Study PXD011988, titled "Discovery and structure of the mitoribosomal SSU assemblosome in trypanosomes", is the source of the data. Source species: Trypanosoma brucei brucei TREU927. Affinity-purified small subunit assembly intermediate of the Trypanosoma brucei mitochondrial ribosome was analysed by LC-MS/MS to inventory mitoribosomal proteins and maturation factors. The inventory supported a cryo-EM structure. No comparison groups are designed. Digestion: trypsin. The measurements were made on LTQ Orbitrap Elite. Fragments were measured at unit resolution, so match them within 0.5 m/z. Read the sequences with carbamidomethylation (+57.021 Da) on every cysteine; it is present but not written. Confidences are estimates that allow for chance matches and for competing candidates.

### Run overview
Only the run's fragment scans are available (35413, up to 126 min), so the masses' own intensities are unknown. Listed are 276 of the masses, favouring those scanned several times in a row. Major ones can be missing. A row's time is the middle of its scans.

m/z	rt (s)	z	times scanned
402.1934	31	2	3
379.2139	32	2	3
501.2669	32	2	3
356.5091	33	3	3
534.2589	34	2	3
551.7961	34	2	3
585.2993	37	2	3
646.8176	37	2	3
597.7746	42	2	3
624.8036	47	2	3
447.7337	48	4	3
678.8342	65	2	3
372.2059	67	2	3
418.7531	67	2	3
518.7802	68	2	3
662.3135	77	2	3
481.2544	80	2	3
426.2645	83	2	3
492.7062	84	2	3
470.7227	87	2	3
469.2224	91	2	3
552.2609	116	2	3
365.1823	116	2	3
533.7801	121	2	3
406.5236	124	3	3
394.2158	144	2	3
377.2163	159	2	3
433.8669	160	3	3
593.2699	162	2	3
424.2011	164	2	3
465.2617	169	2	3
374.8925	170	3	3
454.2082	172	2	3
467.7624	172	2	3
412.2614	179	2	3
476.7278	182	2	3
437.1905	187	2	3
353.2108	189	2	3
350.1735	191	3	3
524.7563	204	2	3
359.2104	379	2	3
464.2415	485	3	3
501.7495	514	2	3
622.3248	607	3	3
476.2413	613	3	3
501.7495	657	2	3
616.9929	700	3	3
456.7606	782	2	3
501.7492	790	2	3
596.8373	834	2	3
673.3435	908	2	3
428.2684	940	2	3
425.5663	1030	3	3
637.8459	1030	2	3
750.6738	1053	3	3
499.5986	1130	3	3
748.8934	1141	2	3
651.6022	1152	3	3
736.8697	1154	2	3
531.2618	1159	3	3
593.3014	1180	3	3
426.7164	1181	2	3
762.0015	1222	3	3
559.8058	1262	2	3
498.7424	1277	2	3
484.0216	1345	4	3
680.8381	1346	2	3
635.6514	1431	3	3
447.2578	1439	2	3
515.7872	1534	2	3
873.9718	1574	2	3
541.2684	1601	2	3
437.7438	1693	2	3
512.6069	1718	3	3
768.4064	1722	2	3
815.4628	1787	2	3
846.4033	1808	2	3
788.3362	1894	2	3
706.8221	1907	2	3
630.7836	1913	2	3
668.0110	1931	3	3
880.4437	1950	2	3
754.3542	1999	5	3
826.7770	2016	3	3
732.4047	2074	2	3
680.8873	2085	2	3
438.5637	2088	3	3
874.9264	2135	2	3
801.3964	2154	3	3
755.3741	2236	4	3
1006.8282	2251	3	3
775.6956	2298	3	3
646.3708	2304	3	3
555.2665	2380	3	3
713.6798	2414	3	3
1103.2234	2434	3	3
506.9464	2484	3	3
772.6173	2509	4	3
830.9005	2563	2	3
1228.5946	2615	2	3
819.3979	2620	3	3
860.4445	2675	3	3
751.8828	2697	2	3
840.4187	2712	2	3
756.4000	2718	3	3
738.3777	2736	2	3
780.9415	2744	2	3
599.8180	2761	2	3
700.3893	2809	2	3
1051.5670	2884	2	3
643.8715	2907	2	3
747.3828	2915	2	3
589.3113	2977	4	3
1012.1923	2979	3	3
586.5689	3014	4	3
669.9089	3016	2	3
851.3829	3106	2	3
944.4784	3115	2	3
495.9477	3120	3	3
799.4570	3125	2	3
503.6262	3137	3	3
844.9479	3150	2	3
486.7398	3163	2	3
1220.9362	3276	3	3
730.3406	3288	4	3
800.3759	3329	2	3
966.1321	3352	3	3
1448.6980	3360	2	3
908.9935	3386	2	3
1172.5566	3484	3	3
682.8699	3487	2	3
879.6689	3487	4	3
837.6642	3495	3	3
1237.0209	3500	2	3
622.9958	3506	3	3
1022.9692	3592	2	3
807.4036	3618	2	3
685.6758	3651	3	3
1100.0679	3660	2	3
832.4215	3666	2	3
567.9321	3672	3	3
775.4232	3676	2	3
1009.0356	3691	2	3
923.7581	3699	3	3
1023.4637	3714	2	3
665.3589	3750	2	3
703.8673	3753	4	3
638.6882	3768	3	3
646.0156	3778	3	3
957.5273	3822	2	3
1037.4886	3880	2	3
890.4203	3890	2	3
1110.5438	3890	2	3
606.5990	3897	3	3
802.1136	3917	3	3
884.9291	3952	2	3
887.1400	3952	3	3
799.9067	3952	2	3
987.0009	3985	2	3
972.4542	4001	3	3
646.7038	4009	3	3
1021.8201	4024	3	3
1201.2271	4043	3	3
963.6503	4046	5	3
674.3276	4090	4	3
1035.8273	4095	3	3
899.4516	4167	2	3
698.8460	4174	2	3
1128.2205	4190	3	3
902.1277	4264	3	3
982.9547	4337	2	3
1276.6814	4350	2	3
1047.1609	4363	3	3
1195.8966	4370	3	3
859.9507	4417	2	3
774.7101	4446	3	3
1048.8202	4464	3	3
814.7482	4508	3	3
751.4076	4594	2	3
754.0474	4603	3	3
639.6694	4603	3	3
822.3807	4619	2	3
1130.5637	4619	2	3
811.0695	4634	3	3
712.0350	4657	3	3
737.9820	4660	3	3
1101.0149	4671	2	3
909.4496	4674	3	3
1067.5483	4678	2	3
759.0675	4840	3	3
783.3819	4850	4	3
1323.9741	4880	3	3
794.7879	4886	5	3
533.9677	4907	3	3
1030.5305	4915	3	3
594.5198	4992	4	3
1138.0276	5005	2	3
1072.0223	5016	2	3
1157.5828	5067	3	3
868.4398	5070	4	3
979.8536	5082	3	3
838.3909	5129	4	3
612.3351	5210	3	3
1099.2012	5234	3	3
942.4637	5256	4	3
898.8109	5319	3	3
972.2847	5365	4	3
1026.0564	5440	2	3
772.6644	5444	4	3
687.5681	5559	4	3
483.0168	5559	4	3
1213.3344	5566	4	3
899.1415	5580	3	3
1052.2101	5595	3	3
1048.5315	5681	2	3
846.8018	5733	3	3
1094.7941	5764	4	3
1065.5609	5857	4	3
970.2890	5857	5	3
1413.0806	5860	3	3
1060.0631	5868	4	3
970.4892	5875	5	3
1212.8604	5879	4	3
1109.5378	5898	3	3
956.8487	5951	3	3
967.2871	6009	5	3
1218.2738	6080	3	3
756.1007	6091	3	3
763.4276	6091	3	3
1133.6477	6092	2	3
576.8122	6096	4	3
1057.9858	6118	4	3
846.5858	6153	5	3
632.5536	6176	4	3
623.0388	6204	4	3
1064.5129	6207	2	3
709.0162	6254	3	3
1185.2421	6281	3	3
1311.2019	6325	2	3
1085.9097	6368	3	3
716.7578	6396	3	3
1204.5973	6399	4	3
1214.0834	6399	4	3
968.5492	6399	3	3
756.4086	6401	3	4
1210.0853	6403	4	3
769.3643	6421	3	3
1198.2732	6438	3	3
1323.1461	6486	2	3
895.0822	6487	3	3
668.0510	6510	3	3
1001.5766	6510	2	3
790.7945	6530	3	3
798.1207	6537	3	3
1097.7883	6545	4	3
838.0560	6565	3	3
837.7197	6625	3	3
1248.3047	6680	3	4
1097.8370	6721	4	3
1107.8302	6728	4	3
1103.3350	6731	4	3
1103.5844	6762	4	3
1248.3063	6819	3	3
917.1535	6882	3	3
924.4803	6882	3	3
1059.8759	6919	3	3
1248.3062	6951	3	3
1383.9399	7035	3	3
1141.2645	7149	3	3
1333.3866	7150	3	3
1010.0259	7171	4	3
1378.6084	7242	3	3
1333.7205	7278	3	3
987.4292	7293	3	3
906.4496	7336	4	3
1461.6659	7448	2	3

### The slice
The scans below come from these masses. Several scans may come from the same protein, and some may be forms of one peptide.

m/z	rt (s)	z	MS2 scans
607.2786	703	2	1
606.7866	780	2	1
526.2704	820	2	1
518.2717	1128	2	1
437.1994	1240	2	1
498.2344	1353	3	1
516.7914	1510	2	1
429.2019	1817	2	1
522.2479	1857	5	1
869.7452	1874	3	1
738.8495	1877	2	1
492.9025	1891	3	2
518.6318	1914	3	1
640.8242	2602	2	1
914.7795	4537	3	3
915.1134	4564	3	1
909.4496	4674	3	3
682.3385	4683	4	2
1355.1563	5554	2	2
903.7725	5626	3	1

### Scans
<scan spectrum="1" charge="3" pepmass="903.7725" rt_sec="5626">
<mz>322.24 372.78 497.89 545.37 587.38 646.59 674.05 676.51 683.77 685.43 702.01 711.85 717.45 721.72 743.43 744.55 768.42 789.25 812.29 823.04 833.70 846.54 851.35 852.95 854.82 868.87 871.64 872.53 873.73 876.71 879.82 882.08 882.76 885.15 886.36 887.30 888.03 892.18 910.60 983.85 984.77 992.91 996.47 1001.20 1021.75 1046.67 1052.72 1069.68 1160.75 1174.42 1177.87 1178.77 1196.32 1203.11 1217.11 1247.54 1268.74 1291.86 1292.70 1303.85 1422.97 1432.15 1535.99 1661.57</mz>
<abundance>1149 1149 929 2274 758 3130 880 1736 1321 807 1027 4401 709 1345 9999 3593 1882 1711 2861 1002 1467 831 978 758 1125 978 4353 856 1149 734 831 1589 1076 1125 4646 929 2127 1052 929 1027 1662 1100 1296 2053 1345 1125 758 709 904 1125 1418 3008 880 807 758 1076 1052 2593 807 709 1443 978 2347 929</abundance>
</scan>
Best candidate: [Gln->pyro-Glu]-QLGMDHALEEALMLSSEQPPLNFR
Estimated confidence: fairly confident, 90%
Next best: none close
Ion assignments: y5 646.59, b13++ 711.85, b15++ 812.29, y7 871.64, y7 iso1 872.53, y9-H2O 1069.68, b11-H2O 1160.75, b11 1178.77, b12 1291.86, b12 iso1 1292.70, b13 1422.97, b14 1535.99

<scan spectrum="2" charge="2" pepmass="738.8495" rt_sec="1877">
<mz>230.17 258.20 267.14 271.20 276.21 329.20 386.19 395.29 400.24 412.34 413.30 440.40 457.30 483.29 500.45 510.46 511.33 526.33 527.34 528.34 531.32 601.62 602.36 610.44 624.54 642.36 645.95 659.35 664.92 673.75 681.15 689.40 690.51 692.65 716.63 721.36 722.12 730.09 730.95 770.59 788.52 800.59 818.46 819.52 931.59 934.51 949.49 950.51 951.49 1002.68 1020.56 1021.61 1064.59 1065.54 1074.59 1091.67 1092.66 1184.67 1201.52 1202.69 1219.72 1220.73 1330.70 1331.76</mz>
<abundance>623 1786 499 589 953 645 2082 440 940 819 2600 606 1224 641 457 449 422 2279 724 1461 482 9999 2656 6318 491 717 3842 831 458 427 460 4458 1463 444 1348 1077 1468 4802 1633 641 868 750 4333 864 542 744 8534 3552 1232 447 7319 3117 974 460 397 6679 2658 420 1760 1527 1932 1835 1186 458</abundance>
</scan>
Best candidate: WAQAAMEYLHEK
Estimated confidence: confident, 99%
Next best: none close
Ion assignments: a2 230.17, b2 258.20, y2 276.21, b3 386.19, y3-H2O 395.29, y3 413.30, b4 457.30, a5 500.45, y4 526.33, y4 iso1 527.34, b5 528.34, b10++ or y10-H2O++ 601.62, y10++ 610.44, b6-NH3 642.36, y11++ 645.95, b6 659.35, y5 689.40, y5 iso1 690.51, prec-H2O++ 730.09, b7 788.52, y6-H2O 800.59, y6 818.46, y6 iso1 819.52, y7-H2O 931.59, b8-NH3 934.51, y7 949.49, y7 iso1 950.51, b8 951.49, y8-H2O 1002.68, y8 1020.56, y8 iso1 1021.61, b9 1064.59, b9 iso1 1065.54, y9-NH3 1074.59, y9 1091.67, y9 iso1 1092.66, b10-NH3 1184.67, b10 1201.52, b10 iso1 1202.69, y10 1219.72, y10 iso1 1220.73, b11 1330.70, b11 iso1 1331.76

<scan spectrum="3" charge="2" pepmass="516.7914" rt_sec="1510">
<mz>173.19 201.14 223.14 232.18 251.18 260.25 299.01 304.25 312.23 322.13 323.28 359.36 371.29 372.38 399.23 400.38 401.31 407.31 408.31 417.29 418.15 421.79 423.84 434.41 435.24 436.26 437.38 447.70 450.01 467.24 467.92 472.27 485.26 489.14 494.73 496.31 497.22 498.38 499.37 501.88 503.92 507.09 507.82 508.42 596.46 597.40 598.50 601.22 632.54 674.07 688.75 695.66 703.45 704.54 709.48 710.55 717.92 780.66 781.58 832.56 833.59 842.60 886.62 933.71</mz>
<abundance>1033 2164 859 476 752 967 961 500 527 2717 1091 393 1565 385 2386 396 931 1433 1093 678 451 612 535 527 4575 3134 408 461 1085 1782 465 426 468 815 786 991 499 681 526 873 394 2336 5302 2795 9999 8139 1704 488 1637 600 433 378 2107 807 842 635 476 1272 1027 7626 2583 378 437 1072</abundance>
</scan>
Best candidate: VTEALCVLK
Estimated confidence: confident, 99%
Next best: none close
Ion assignments: a2 173.19, b2 201.14, y2 260.25, b3-H2O 312.23, y3 359.36, b4 401.31, y8++ 467.24, b5-H2O 496.31, prec-H2O++ 507.82, y5 632.54, y6 703.45, y6 iso1 704.54, y7 832.56, y7 iso1 833.59, b8 886.62, y8 933.71

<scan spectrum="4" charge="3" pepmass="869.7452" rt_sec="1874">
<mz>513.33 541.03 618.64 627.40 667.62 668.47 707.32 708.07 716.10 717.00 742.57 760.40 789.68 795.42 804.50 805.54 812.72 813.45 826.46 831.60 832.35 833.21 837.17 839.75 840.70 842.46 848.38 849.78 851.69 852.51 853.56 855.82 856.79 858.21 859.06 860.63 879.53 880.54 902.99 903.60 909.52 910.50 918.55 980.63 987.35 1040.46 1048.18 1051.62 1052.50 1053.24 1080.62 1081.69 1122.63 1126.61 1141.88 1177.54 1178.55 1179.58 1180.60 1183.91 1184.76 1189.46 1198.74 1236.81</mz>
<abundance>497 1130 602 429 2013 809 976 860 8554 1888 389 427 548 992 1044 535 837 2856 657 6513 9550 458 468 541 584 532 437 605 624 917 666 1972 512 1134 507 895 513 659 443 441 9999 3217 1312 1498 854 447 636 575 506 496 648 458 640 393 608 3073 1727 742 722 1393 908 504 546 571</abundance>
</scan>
Best candidate: LQMMMHHMHPPPFGMPGHPLQR
Estimated confidence: confident, 99%
Next best: none close
Ion assignments: y4 513.33, y12++ 667.62, y6 707.32, y13++ 716.10, y7 804.50, y7 iso1 805.54, y21+++ 832.35, b7 909.52, b7 iso1 910.50, y16++ or y8-NH3 918.55, y17++ 987.35, b8 1040.46, b18++ 1048.18, y10-NH3 1122.63, b9 1177.54, b9 iso1 1178.55, y20++ 1183.91, y11 1236.81

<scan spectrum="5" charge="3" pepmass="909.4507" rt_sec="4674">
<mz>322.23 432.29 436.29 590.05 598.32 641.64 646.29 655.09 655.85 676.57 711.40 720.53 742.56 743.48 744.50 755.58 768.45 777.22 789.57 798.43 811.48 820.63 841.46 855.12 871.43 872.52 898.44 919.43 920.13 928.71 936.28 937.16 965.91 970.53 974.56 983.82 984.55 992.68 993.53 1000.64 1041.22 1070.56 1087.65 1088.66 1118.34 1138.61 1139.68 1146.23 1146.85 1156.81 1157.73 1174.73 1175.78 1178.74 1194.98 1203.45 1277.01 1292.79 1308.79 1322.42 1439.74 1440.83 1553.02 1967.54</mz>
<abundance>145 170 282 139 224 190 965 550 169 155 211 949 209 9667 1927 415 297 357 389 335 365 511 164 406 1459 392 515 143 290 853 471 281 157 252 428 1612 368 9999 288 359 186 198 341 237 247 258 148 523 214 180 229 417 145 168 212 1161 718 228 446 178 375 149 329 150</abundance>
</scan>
Compared with scan 1, the neutral mass is about 17.03 Da heavier. Shared peaks include that scan's y5 and y7. Shifted by that mass, divided by the ion's charge: scan 1's b12 to 1308.79, b13 to 1439.74, b13++ to 720.53, b14 to 1553.02, b15++ to 820.63.
Best candidate: QLGMDHALEEALMLSSEQPPLNFR
Estimated confidence: confident, 99%
Next best: none close
Ion assignments: y2 322.23, y3 436.29, b11++ 598.32, y5 646.29, b12++ 655.09, b13-H2O++ 711.40, b13++ 720.53, y6 743.48, y6 iso1 744.50, b14++ 777.22, b15-H2O++ 811.48, b15++ 820.63, b16-H2O++ 855.12, y7 871.43, y7 iso1 872.52, b17++ 928.71, b18-H2O++ 983.82, b18++ 992.68, y8 1000.64, y9 1087.65, y9 iso1 1088.66, b21++ 1146.23, y10-NH3 1157.73, y10 1174.73, y10 iso1 1175.78, b22++ 1203.45, b23++ 1277.01, b12 1308.79, b13 1439.74, b13 iso1 1440.83, b14 1553.02

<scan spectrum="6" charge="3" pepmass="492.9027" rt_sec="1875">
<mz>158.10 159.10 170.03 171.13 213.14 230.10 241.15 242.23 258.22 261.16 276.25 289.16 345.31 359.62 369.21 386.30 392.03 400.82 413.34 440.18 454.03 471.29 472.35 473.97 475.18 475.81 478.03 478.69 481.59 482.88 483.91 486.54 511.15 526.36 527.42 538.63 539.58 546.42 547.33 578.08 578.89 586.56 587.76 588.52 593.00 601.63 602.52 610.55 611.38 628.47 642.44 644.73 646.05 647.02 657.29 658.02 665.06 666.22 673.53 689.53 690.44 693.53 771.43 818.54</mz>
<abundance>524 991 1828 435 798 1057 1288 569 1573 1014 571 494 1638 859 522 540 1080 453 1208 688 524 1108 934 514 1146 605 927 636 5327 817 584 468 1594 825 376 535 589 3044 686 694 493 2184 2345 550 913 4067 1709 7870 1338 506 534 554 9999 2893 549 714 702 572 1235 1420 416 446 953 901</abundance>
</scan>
Same neutral mass as scan 2, in a different charge state and at about the same time. The peaks in common include scan 2's b3, y2, y3, y4, y5, y6, y10++ and y11++.
Best candidate: WAQAAMEYLHEK
Estimated confidence: confident, 99%
Next best: none close
Ion assignments: immonium W 159.10, a2 230.10, b2 258.22, y2 276.25, y5++ 345.31, b3-NH3 369.21, b3 386.30, y3 413.34, y7++ 475.18, y8++ 511.15, y4 526.36, y4 iso1 527.42, y9++ 546.42, b10++ 601.63, y10++ 610.55, y11++ 646.05, y5 689.53, y5 iso1 690.44, y6 818.54

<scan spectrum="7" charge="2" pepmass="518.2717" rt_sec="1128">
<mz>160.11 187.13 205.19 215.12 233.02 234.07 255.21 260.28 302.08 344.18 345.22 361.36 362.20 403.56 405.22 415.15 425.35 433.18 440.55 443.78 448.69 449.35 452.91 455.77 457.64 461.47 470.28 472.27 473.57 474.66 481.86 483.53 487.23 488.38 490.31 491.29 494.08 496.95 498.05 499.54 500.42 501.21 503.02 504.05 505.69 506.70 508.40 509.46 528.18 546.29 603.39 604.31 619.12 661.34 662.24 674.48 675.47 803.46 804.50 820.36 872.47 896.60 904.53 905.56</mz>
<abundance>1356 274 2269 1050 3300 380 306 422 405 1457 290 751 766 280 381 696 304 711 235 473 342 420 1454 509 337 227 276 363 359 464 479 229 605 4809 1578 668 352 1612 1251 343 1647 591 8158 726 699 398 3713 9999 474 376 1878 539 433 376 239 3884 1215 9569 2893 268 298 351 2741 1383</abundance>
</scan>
Best candidate: MTEALETIK
Estimated confidence: confident, 99%
Next best: none close
Ion assignments: a2 205.19, b2-H2O 215.12, b2 233.02, y2 260.28, b3-H2O 344.18, y3 361.36, b3 362.20, a4 405.22, b4-H2O 415.15, b4 433.18, y8++ 452.91, y4-H2O 472.27, y4 490.31, y4 iso1 491.29, prec-H2O++ 509.46, b5-H2O 528.18, b5 546.29, y5 603.39, y5 iso1 604.31, y6 674.48, y6 iso1 675.47, y7 803.46, y7 iso1 804.50, y8 904.53, y8 iso1 905.56

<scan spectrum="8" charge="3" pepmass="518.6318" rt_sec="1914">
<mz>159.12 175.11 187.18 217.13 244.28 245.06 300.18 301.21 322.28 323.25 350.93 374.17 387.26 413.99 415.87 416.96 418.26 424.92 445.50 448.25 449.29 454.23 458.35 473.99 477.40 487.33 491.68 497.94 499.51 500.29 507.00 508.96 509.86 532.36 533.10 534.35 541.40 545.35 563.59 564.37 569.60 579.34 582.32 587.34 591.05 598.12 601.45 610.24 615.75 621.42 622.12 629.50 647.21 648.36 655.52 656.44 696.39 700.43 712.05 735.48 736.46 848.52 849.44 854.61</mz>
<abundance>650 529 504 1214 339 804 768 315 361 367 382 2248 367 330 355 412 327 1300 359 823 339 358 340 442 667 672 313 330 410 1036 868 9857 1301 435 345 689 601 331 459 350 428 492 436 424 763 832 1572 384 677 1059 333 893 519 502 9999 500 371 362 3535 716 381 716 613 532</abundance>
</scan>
Best candidate: MLN[Deamidated]GKPLVVNIAQR
Estimated confidence: fairly confident, 95%
Next best: none close
Ion assignments: y1 175.11, a2 217.13, b2 245.06, y3 374.17, y8-NH3++ or y8-H2O++ 448.25, y4 487.33, b5 545.35, y11++ 598.12, y5 601.45, y12++ 655.52, y6 700.43, y13++ 712.05, b8 854.61

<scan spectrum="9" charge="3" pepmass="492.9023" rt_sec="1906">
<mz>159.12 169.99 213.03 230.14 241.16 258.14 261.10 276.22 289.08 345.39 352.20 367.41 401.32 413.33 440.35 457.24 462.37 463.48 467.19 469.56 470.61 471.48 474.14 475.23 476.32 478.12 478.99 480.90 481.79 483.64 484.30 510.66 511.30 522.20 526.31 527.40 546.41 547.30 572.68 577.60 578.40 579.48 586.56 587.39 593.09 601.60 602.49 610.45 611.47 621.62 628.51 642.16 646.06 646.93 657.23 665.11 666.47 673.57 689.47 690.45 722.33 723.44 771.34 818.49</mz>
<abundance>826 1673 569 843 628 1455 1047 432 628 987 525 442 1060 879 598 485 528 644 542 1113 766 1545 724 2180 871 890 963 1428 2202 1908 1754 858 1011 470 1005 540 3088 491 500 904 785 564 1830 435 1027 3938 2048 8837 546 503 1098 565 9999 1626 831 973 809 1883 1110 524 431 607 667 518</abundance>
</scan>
Same neutral mass as scan 2, in a different charge state and at about the same time. Shared peaks include scan 2's b4, y2, y3, y4, y5, y6, y10++ and y11++.
Best candidate: WAQAAMEYLHEK
Estimated confidence: confident, 99%
Next best: none close
Ion assignments: immonium W 159.12, a2 230.14, b2 258.14, y2 276.22, y5++ 345.39, y3 413.33, b4 457.24, y7++ 475.23, y8++ 510.66, y4 526.31, y9++ 546.41, b10++ 601.60, y10++ 610.45, y11++ 646.06, y5 689.47, y5 iso1 690.45, y6 818.49

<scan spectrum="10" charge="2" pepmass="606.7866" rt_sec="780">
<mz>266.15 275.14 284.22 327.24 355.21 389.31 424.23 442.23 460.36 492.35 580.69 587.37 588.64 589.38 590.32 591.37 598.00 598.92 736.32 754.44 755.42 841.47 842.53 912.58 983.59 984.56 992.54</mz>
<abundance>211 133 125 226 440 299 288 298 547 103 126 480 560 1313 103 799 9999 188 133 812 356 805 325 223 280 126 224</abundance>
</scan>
Best candidate: QTAASYMANAGK
Estimated confidence: confident, 99%
Next best: none close
Ion assignments: b3-NH3 284.22, b4-NH3 355.21, y4 389.31, b5-NH3 442.23, y5 460.36, y6 591.37, prec-H2O++ 598.00, y7 754.44, y7 iso1 755.42, y8 841.47, y8 iso1 842.53, y9 912.58, y10 983.59, y10 iso1 984.56, b10-NH3 992.54

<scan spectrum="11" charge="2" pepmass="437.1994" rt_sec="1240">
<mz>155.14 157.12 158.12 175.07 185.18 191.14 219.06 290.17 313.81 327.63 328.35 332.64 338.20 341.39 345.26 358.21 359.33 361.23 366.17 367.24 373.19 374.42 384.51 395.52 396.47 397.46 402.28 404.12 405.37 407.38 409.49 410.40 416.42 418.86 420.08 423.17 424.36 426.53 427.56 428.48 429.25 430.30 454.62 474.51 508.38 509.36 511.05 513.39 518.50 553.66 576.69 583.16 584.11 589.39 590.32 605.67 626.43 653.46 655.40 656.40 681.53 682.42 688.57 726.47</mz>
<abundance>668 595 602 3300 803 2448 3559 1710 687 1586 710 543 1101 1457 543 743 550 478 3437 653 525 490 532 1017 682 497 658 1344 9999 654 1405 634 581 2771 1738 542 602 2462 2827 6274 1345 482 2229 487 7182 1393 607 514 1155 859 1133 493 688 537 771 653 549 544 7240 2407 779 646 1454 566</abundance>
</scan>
Best candidate: M[Oxidation]AFAFDR
Estimated confidence: fairly confident, 95%
Next best: none close
Ion assignments: y1-H2O 157.12, y1-NH3 158.12, y1 175.07, a2 191.14, b2 219.06, y2 290.17, a3 338.20, b3 366.17, b3 iso1 367.24, prec-H2O++ 428.48, y4 508.38, y4 iso1 509.36, y5 655.40, y5 iso1 656.40, y6 726.47

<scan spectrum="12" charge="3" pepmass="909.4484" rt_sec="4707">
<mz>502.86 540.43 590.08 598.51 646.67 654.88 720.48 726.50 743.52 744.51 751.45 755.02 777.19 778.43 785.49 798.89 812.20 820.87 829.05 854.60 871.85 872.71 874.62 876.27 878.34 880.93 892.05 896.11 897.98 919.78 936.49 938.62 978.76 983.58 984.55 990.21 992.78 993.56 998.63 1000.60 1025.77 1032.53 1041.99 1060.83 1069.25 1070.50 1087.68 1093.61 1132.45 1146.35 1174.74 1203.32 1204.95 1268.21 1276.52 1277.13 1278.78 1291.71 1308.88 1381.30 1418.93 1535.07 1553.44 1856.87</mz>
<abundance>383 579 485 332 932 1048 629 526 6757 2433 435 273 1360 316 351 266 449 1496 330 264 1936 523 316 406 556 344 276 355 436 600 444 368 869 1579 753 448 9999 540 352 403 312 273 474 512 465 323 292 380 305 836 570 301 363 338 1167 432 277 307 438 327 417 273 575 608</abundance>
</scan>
Same precursor as scan 5. The peaks in common include scan 5's b22++, b23++, y5, y6, y7, y8, y9 and y10.
Best candidate: QLGMDHALEEALMLSSEQPPLNFR
Estimated confidence: confident, 99%
Next best: none close
Ion assignments: b11++ 598.51, y5 646.67, b12++ 654.88, b13++ 720.48, y6 743.52, y6 iso1 744.51, b14++ 777.19, b15++ 820.87, y7-NH3 854.60, y7 871.85, y7 iso1 872.71, y17-H2O++ or b9-NH3 978.76, y8-NH3 or b18-H2O++ 983.58, b18++ 992.78, y8 1000.60, y9 1087.68, b21++ 1146.35, y10 1174.74, b22++ 1203.32, b23++ 1276.52, b12 1308.88, y12 1418.93

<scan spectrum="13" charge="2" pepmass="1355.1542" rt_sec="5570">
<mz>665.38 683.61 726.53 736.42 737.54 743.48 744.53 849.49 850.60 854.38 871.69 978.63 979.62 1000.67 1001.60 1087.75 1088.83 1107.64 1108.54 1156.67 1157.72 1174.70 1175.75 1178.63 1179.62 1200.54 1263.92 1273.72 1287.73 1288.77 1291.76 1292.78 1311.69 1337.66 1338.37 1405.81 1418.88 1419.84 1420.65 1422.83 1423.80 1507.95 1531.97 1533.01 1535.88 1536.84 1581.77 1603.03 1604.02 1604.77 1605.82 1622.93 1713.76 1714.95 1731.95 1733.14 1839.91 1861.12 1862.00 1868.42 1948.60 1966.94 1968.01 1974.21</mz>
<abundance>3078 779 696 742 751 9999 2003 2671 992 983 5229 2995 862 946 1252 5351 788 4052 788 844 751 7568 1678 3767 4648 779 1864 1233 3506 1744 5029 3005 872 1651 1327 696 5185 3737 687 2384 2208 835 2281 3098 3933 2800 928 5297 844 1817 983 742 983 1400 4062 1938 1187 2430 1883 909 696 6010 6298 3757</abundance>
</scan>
Same neutral mass as scan 1, at another charge. Shared peaks include that scan's b11, b12, b13, b14 and y7.
Best candidate: [Gln->pyro-Glu]-QLGMDHALEEALMLSSEQPPLNFR
Estimated confidence: confident, 99%
Next best: none close
Ion assignments: b6 665.38, y6-NH3 726.53, b7 736.42, y6 743.48, y6 iso1 744.53, b8 849.49, b8 iso1 850.60, y7 871.69, b9 978.63, b9 iso1 979.62, y8 1000.67, y9 1087.75, y9 iso1 1088.83, b10 1107.64, b10 iso1 1108.54, y10-H2O 1156.67, y10 1174.70, y10 iso1 1175.75, b11 1178.63, b12-H2O 1273.72, y11 1287.73, y11 iso1 1288.77, b12 1291.76, b12 iso1 1292.78, b13-NH3 1405.81, y12 1418.88, y12 iso1 1419.84, b13 1422.83, b13 iso1 1423.80, y13 1531.97, b14 1535.88, b14 iso1 1536.84, y14 1603.03, y14 iso1 1604.02, b15 1622.93, y15-NH3 1714.95, y15 1731.95, y15 iso1 1733.14, y16 1861.12, y16 iso1 1862.00, b18 1966.94, b18 iso1 1968.01, y17 1974.21

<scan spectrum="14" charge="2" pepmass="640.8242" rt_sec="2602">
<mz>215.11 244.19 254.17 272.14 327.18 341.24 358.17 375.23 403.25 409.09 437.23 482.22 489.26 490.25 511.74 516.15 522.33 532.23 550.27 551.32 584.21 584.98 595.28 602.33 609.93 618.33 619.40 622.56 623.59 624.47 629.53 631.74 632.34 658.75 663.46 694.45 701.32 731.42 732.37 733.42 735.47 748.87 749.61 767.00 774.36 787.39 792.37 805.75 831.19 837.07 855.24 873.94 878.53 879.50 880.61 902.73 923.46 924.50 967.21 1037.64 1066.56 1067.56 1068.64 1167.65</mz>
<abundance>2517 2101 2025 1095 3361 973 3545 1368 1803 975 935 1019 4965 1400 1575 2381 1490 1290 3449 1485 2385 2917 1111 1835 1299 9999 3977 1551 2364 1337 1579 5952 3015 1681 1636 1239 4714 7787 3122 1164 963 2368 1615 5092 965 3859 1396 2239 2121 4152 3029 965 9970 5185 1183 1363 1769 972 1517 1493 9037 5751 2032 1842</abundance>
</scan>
Best candidate: ITGMFLEMNPK
Estimated confidence: confident, 99%
Next best: none close
Ion assignments: b2 215.11, y2 or a3 244.19, b3-H2O 254.17, b3 272.14, y3-NH3 341.24, y3 358.17, a4 375.23, b4 403.25, y4 489.26, y4 iso1 490.25, a5 522.33, b5-H2O 532.23, b5 550.27, b5 iso1 551.32, y5 618.33, y5 iso1 619.40, prec-H2O++ 631.74, b6 663.46, y6 731.42, y6 iso1 732.37, b7-H2O 774.36, b7 792.37, y7 878.53, y7 iso1 879.50, b8 923.46, b8 iso1 924.50, b9 1037.64, y9 1066.56, y9 iso1 1067.56, y10 1167.65

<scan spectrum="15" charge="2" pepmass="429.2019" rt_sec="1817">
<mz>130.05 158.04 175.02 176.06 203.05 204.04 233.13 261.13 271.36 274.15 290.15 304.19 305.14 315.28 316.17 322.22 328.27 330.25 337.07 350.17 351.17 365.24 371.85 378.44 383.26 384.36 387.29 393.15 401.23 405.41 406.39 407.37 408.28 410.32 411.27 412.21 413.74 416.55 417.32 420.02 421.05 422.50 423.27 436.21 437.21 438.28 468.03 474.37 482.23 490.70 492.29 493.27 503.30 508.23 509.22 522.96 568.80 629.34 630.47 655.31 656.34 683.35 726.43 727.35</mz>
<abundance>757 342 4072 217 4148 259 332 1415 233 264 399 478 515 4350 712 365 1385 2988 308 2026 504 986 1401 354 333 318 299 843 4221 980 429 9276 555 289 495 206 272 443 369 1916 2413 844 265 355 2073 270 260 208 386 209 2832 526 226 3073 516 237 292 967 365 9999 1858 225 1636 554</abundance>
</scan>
Against scan 11, this peptide measures about 16.00 Da lighter. The peaks in common include scan 11's y2, y4, y5 and y6. Shifted by that mass: scan 11's b2 to 203.05, b3 to 350.17.
Best candidate: MAFAFDR
Estimated confidence: confident, 99%
Next best: none close
Ion assignments: y1-NH3 158.04, y1 or a2 175.02, b2 203.05, y2 290.15, a3 322.22, y5++ 328.27, b3 350.17, b3 iso1 351.17, a4 393.15, prec-H2O++ 420.02, y3 437.21, y3 iso1 438.28, y4 508.23, y4 iso1 509.22, y5 655.31, y5 iso1 656.34, b6 683.35, y6 726.43, y6 iso1 727.35

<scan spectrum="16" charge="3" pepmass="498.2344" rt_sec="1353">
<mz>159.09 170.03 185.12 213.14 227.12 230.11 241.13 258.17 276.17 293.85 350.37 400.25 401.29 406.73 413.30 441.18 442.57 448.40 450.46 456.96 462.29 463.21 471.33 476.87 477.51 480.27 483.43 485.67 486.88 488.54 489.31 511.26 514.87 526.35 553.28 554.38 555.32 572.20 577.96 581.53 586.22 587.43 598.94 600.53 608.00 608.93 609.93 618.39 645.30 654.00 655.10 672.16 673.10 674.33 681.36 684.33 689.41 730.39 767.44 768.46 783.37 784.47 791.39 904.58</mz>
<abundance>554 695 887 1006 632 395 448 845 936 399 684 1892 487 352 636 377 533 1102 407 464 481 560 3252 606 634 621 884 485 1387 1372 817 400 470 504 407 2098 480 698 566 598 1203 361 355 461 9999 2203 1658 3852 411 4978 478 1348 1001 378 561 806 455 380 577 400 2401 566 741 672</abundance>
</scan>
Relative to scan 6, this peptide measures about 16.00 Da heavier. Shared peaks include scan 6's b2, y2, y3, y4 and y5. Shifted by that mass, divided by the ion's charge: scan 6's y7++ to 483.43, y9++ to 554.38, y10++ to 618.39, y11++ to 654.00.
Best candidate: WAQAAM[Oxidation]EYLHEK
Estimated confidence: confident, 99%
Next best: none close
Ion assignments: a2 230.11, b2 258.17, y2 276.17, y3 413.30, y7++ 483.43, b5-NH3 511.26, y4 526.35, y9++ 554.38, y10++ 618.39, y11++ 654.00, y5 689.41

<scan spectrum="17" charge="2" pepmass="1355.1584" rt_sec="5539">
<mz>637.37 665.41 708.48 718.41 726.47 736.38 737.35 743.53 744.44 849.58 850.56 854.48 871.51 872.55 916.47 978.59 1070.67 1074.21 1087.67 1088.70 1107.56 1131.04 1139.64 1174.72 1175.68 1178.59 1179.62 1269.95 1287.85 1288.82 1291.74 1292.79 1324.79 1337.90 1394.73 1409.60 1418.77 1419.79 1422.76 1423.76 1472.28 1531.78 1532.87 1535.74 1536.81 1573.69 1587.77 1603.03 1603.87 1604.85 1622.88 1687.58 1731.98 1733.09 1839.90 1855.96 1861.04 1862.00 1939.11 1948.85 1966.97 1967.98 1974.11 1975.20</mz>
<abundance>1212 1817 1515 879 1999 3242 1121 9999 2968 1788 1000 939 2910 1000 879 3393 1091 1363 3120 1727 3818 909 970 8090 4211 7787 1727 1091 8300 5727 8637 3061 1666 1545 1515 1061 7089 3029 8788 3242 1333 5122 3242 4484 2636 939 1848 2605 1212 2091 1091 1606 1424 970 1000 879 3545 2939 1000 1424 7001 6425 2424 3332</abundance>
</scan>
Same neutral mass as scan 1, in a different charge state. Shared peaks include scan 1's b11, b12, b13, b14 and y7.
Best candidate: [Gln->pyro-Glu]-QLGMDHALEEALMLSSEQPPLNFR
Estimated confidence: confident, 99%
Next best: none close
Ion assignments: a6 637.37, b6 665.41, a7 708.48, b7-H2O 718.41, y6-NH3 726.47, b7 736.38, b7 iso1 737.35, y6 743.53, y6 iso1 744.44, b8 849.58, b8 iso1 850.56, y7-NH3 854.48, y7 871.51, y7 iso1 872.55, b9 978.59, y9-NH3 1070.67, y9 1087.67, y9 iso1 1088.70, b10 1107.56, y10 1174.72, y10 iso1 1175.68, b11 1178.59, b11 iso1 1179.62, y11 1287.85, y11 iso1 1288.82, b12 1291.74, b12 iso1 1292.79, a13 1394.73, y12 1418.77, y12 iso1 1419.79, b13 1422.76, b13 iso1 1423.76, y13 1531.78, y13 iso1 1532.87, b14 1535.74, b14 iso1 1536.81, y14 1603.03, y14 iso1 1603.87, b15-H2O 1604.85, b15 1622.88, y15 1731.98, y15 iso1 1733.09, y16 1861.04, y16 iso1 1862.00, b18 1966.97, b18 iso1 1967.98, y17 1974.11, y17 iso1 1975.20

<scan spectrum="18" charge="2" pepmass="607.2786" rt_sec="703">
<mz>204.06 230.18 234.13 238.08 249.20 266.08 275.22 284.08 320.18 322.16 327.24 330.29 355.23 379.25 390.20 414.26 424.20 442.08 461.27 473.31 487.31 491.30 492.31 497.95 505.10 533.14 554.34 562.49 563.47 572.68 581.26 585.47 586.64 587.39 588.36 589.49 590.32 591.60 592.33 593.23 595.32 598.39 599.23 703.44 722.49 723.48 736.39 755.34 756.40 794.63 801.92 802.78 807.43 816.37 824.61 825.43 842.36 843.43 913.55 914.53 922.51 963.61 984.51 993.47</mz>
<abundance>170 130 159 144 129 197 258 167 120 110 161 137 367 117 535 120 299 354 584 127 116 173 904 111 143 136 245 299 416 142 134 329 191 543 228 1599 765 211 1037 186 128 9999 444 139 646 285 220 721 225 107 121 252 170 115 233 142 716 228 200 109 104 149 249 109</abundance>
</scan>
Best candidate: QTAASYMAN[Deamidated]AGK
Estimated confidence: confident, 98%
Next best: none close
Ion assignments: y3 275.22, b4-NH3 355.23, y4 390.20, b5-NH3 442.08, y5 461.27, y6 592.33, y6 iso1 593.23, prec-H2O++ 598.39, b7-NH3 736.39, y7 755.34, y7 iso1 756.40, y8 842.36, y8 iso1 843.43, y10 984.51

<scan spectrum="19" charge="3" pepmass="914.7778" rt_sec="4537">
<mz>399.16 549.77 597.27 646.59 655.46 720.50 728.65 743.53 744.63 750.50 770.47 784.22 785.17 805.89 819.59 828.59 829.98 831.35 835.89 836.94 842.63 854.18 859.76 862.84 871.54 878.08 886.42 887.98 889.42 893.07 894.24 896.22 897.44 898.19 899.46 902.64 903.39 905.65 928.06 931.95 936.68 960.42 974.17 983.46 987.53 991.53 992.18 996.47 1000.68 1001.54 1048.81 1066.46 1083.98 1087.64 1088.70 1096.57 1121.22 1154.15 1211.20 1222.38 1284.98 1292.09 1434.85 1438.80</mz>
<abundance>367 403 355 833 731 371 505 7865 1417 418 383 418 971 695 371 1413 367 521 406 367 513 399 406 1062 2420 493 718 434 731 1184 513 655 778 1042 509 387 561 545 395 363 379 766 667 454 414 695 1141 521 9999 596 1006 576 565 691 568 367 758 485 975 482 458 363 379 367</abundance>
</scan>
Compared with scan 5, this peptide measures about 15.98 Da heavier. The peaks in common include scan 5's y6, y7 and y9. Moved by the same mass, divided by the ion's charge: that scan's b14++ to 785.17, b15++ to 828.59, b17++ to 936.68, b21++ to 1154.15, b22++ to 1211.20.
Best candidate: QLGMDHALEEALM[Oxidation]LSSEQPPLNFR
Estimated confidence: tentative, 60%
Next best: QLGM[Oxidation]DHALEEALMLSSEQPPLNFR (doubtful, 35%)
Ion assignments, taking the likeliest candidate: y5 or b12-NH3++ 646.59, y6 743.53, y6 iso1 744.63, b14++ 785.17, b15++ 828.59, b16-H2O++ 862.84, y7 871.54, b17++ 936.68, y8 or b18++ 1000.68, b19++ 1048.81, y9 1087.64, y9 iso1 1088.70, a10 1096.57, b21++ 1154.15, b22++ 1211.20, y12 1434.85

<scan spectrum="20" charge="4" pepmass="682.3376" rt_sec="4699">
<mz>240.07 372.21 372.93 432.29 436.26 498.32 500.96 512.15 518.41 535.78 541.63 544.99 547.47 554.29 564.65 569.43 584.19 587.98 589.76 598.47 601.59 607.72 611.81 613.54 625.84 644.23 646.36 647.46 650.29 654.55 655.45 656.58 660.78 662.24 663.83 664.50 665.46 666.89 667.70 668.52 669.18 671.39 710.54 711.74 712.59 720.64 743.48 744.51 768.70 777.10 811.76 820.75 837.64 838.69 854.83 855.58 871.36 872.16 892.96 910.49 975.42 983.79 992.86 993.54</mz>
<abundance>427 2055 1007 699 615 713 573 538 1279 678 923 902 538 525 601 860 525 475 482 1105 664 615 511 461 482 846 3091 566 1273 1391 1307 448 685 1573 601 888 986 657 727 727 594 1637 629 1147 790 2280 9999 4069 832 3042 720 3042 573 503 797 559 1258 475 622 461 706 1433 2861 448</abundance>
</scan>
The same neutral mass as scan 12, at another charge and at about the same time. Shared peaks include that scan's b11++, b13++, b14++, b15++, b18++, y5, y6 and y7.
Best candidate: QLGMDHALEEALMLSSEQPPLNFR
Estimated confidence: confident, 99%
Next best: none close
Ion assignments: y6++ 372.21, b11++ 598.47, y11++ 644.23, y5 646.36, y5 iso1 647.46, b13-NH3++ or b13-H2O++ 711.74, b13++ 720.64, y6 743.48, y6 iso1 744.51, b14++ 777.10, b15++ 820.75, y7 871.36, b18++ 992.86

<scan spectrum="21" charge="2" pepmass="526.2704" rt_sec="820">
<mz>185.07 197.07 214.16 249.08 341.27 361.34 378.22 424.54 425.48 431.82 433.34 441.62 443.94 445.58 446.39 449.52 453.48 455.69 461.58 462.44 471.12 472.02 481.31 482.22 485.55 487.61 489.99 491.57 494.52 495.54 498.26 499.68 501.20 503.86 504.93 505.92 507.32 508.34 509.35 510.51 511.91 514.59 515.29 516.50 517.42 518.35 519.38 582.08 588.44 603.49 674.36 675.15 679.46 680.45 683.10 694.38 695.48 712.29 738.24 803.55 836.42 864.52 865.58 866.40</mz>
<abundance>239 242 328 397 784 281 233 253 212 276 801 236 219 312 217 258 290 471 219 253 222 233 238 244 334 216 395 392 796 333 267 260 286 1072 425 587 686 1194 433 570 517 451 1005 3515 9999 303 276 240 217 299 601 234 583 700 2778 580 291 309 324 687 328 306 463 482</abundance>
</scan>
Against scan 7, this peptide measures about 16.00 Da heavier. The peaks in common include that scan's y3, y5, y6 and y7. Moved by the same mass: that scan's b2 to 249.08, b3 to 378.22.
Best candidate: M[Oxidation]TEALETIK
Estimated confidence: fairly confident, 95%
Next best: none close
Ion assignments: b2 249.08, y3 361.34, b3 378.22, prec-H2O++ 517.42, y5 603.49, y6 674.36, y7 803.55

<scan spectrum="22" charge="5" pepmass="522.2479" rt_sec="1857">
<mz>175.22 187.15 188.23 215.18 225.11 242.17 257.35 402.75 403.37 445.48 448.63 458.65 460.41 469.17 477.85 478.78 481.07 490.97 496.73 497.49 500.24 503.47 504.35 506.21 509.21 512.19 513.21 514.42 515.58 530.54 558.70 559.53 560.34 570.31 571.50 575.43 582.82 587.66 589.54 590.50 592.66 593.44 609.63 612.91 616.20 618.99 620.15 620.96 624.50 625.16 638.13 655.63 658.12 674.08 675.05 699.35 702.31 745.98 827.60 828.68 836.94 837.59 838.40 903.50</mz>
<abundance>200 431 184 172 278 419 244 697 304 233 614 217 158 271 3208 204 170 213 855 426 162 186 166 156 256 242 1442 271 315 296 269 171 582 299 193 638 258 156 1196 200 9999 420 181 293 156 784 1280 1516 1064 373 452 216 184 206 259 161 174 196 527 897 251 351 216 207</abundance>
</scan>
Best candidate: LQMMMHHMHPPPFGMPGHPLQR
Estimated confidence: confident, 99%
Next best: none close
Ion assignments: b2-NH3 225.11, b2 242.17, y13+++ 477.85, y9++ 496.73, y4 513.21, b9++ 589.54, y11++ 618.99, b14-NH3++ 828.68, b14++ 836.94

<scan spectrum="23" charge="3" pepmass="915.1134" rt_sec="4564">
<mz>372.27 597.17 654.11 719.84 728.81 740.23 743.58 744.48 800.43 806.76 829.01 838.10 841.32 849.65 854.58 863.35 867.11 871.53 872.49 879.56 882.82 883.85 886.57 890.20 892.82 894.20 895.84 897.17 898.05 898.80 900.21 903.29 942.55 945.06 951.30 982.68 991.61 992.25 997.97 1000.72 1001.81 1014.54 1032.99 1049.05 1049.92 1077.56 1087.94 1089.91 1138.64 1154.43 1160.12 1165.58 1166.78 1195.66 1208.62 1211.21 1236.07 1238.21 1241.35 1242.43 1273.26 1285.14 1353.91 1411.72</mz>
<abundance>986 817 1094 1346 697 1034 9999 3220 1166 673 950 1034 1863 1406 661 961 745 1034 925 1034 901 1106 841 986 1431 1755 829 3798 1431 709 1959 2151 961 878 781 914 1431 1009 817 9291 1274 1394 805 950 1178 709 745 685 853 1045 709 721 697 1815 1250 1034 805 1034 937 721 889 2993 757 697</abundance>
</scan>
Best candidate: QLGMDHALEEALM[Oxidation]LSSEQPPLNFR with an M+1 precursor
Estimated confidence: leaning, 70%
Next best: QLGM[Oxidation]DHALEEALMLSSEQPPLNFR with an M+1 precursor (doubtful, 10%)
Ion assignments, taking the likeliest candidate: b13++ 728.81, y6 743.58, y6 iso1 744.48, y7-NH3 854.58, y7 871.53, y8-H2O 982.68, b18-H2O++ 991.61, y8 or b18++ 1000.72, b19++ 1049.05, b21++ 1154.43, b11 1195.66, b22++ 1211.21

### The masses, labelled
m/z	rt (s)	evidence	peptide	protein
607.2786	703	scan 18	QTAASYMAN[Deamidated]AGK	Uncharacterized protein (Q389D7)
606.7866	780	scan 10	QTAASYMANAGK	Uncharacterized protein (Q389D7)
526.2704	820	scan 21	M[Oxidation]TEALETIK	Uncharacterized protein (Q389D7)
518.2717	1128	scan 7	MTEALETIK	Uncharacterized protein (Q389D7)
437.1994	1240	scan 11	M[Oxidation]AFAFDR	Uncharacterized protein (Q389D7)
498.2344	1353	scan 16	WAQAAM[Oxidation]EYLHEK	Uncharacterized protein (Q389D7)
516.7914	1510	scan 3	VTEALCVLK	Polyadenylate-binding protein (Q38E63)
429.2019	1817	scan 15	MAFAFDR	Uncharacterized protein (Q389D7)
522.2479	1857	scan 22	LQMMMHHMHPPPFGMPGHPLQR	Polyadenylate-binding protein (Q38E63)
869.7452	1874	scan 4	LQMMMHHMHPPPFGMPGHPLQR	Polyadenylate-binding protein (Q38E63)
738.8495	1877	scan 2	WAQAAMEYLHEK	Uncharacterized protein (Q389D7)
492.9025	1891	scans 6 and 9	WAQAAMEYLHEK	Uncharacterized protein (Q389D7)
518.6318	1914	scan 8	MLN[Deamidated]GKPLVVNIAQR	Polyadenylate-binding protein (Q38E63)
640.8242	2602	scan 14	ITGMFLEMNPK	Polyadenylate-binding protein (Q38E63)
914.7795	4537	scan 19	QLGMDHALEEALM[Oxidation]LSSEQPPLNFR (site uncertain)	Uncharacterized protein (Q389D7)
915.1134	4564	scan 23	QLGMDHALEEALM[Oxidation]LSSEQPPLNFR with an M+1 precursor (uncertain)	Uncharacterized protein (Q389D7), if the peptide is right
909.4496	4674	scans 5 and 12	QLGMDHALEEALMLSSEQPPLNFR	Uncharacterized protein (Q389D7)
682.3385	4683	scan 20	QLGMDHALEEALMLSSEQPPLNFR	Uncharacterized protein (Q389D7)
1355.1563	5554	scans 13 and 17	[Gln->pyro-Glu]-QLGMDHALEEALMLSSEQPPLNFR	Uncharacterized protein (Q389D7)
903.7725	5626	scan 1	[Gln->pyro-Glu]-QLGMDHALEEALMLSSEQPPLNFR	Uncharacterized protein (Q389D7)

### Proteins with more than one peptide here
- Scans 1, 2, 5, 6, 7, 9, 10, 11, 12, 13, 15, 16, 17, 18, 19, 20 and 21: 5 peptides of Uncharacterized protein (Tb10.389.1710, Q389D7). These scans cover residues 19-30, 37-48, 67-73 and 93-125 of its 289 residues. Scan 23 may belong here too.
- Scans 3, 4, 8, 14 and 22: 4 peptides of Polyadenylate-binding protein (Tb09.211.0930, Q38E63). These scans cover residues 367-380, 396-417, 526-536 and 552-560 of its 566 residues.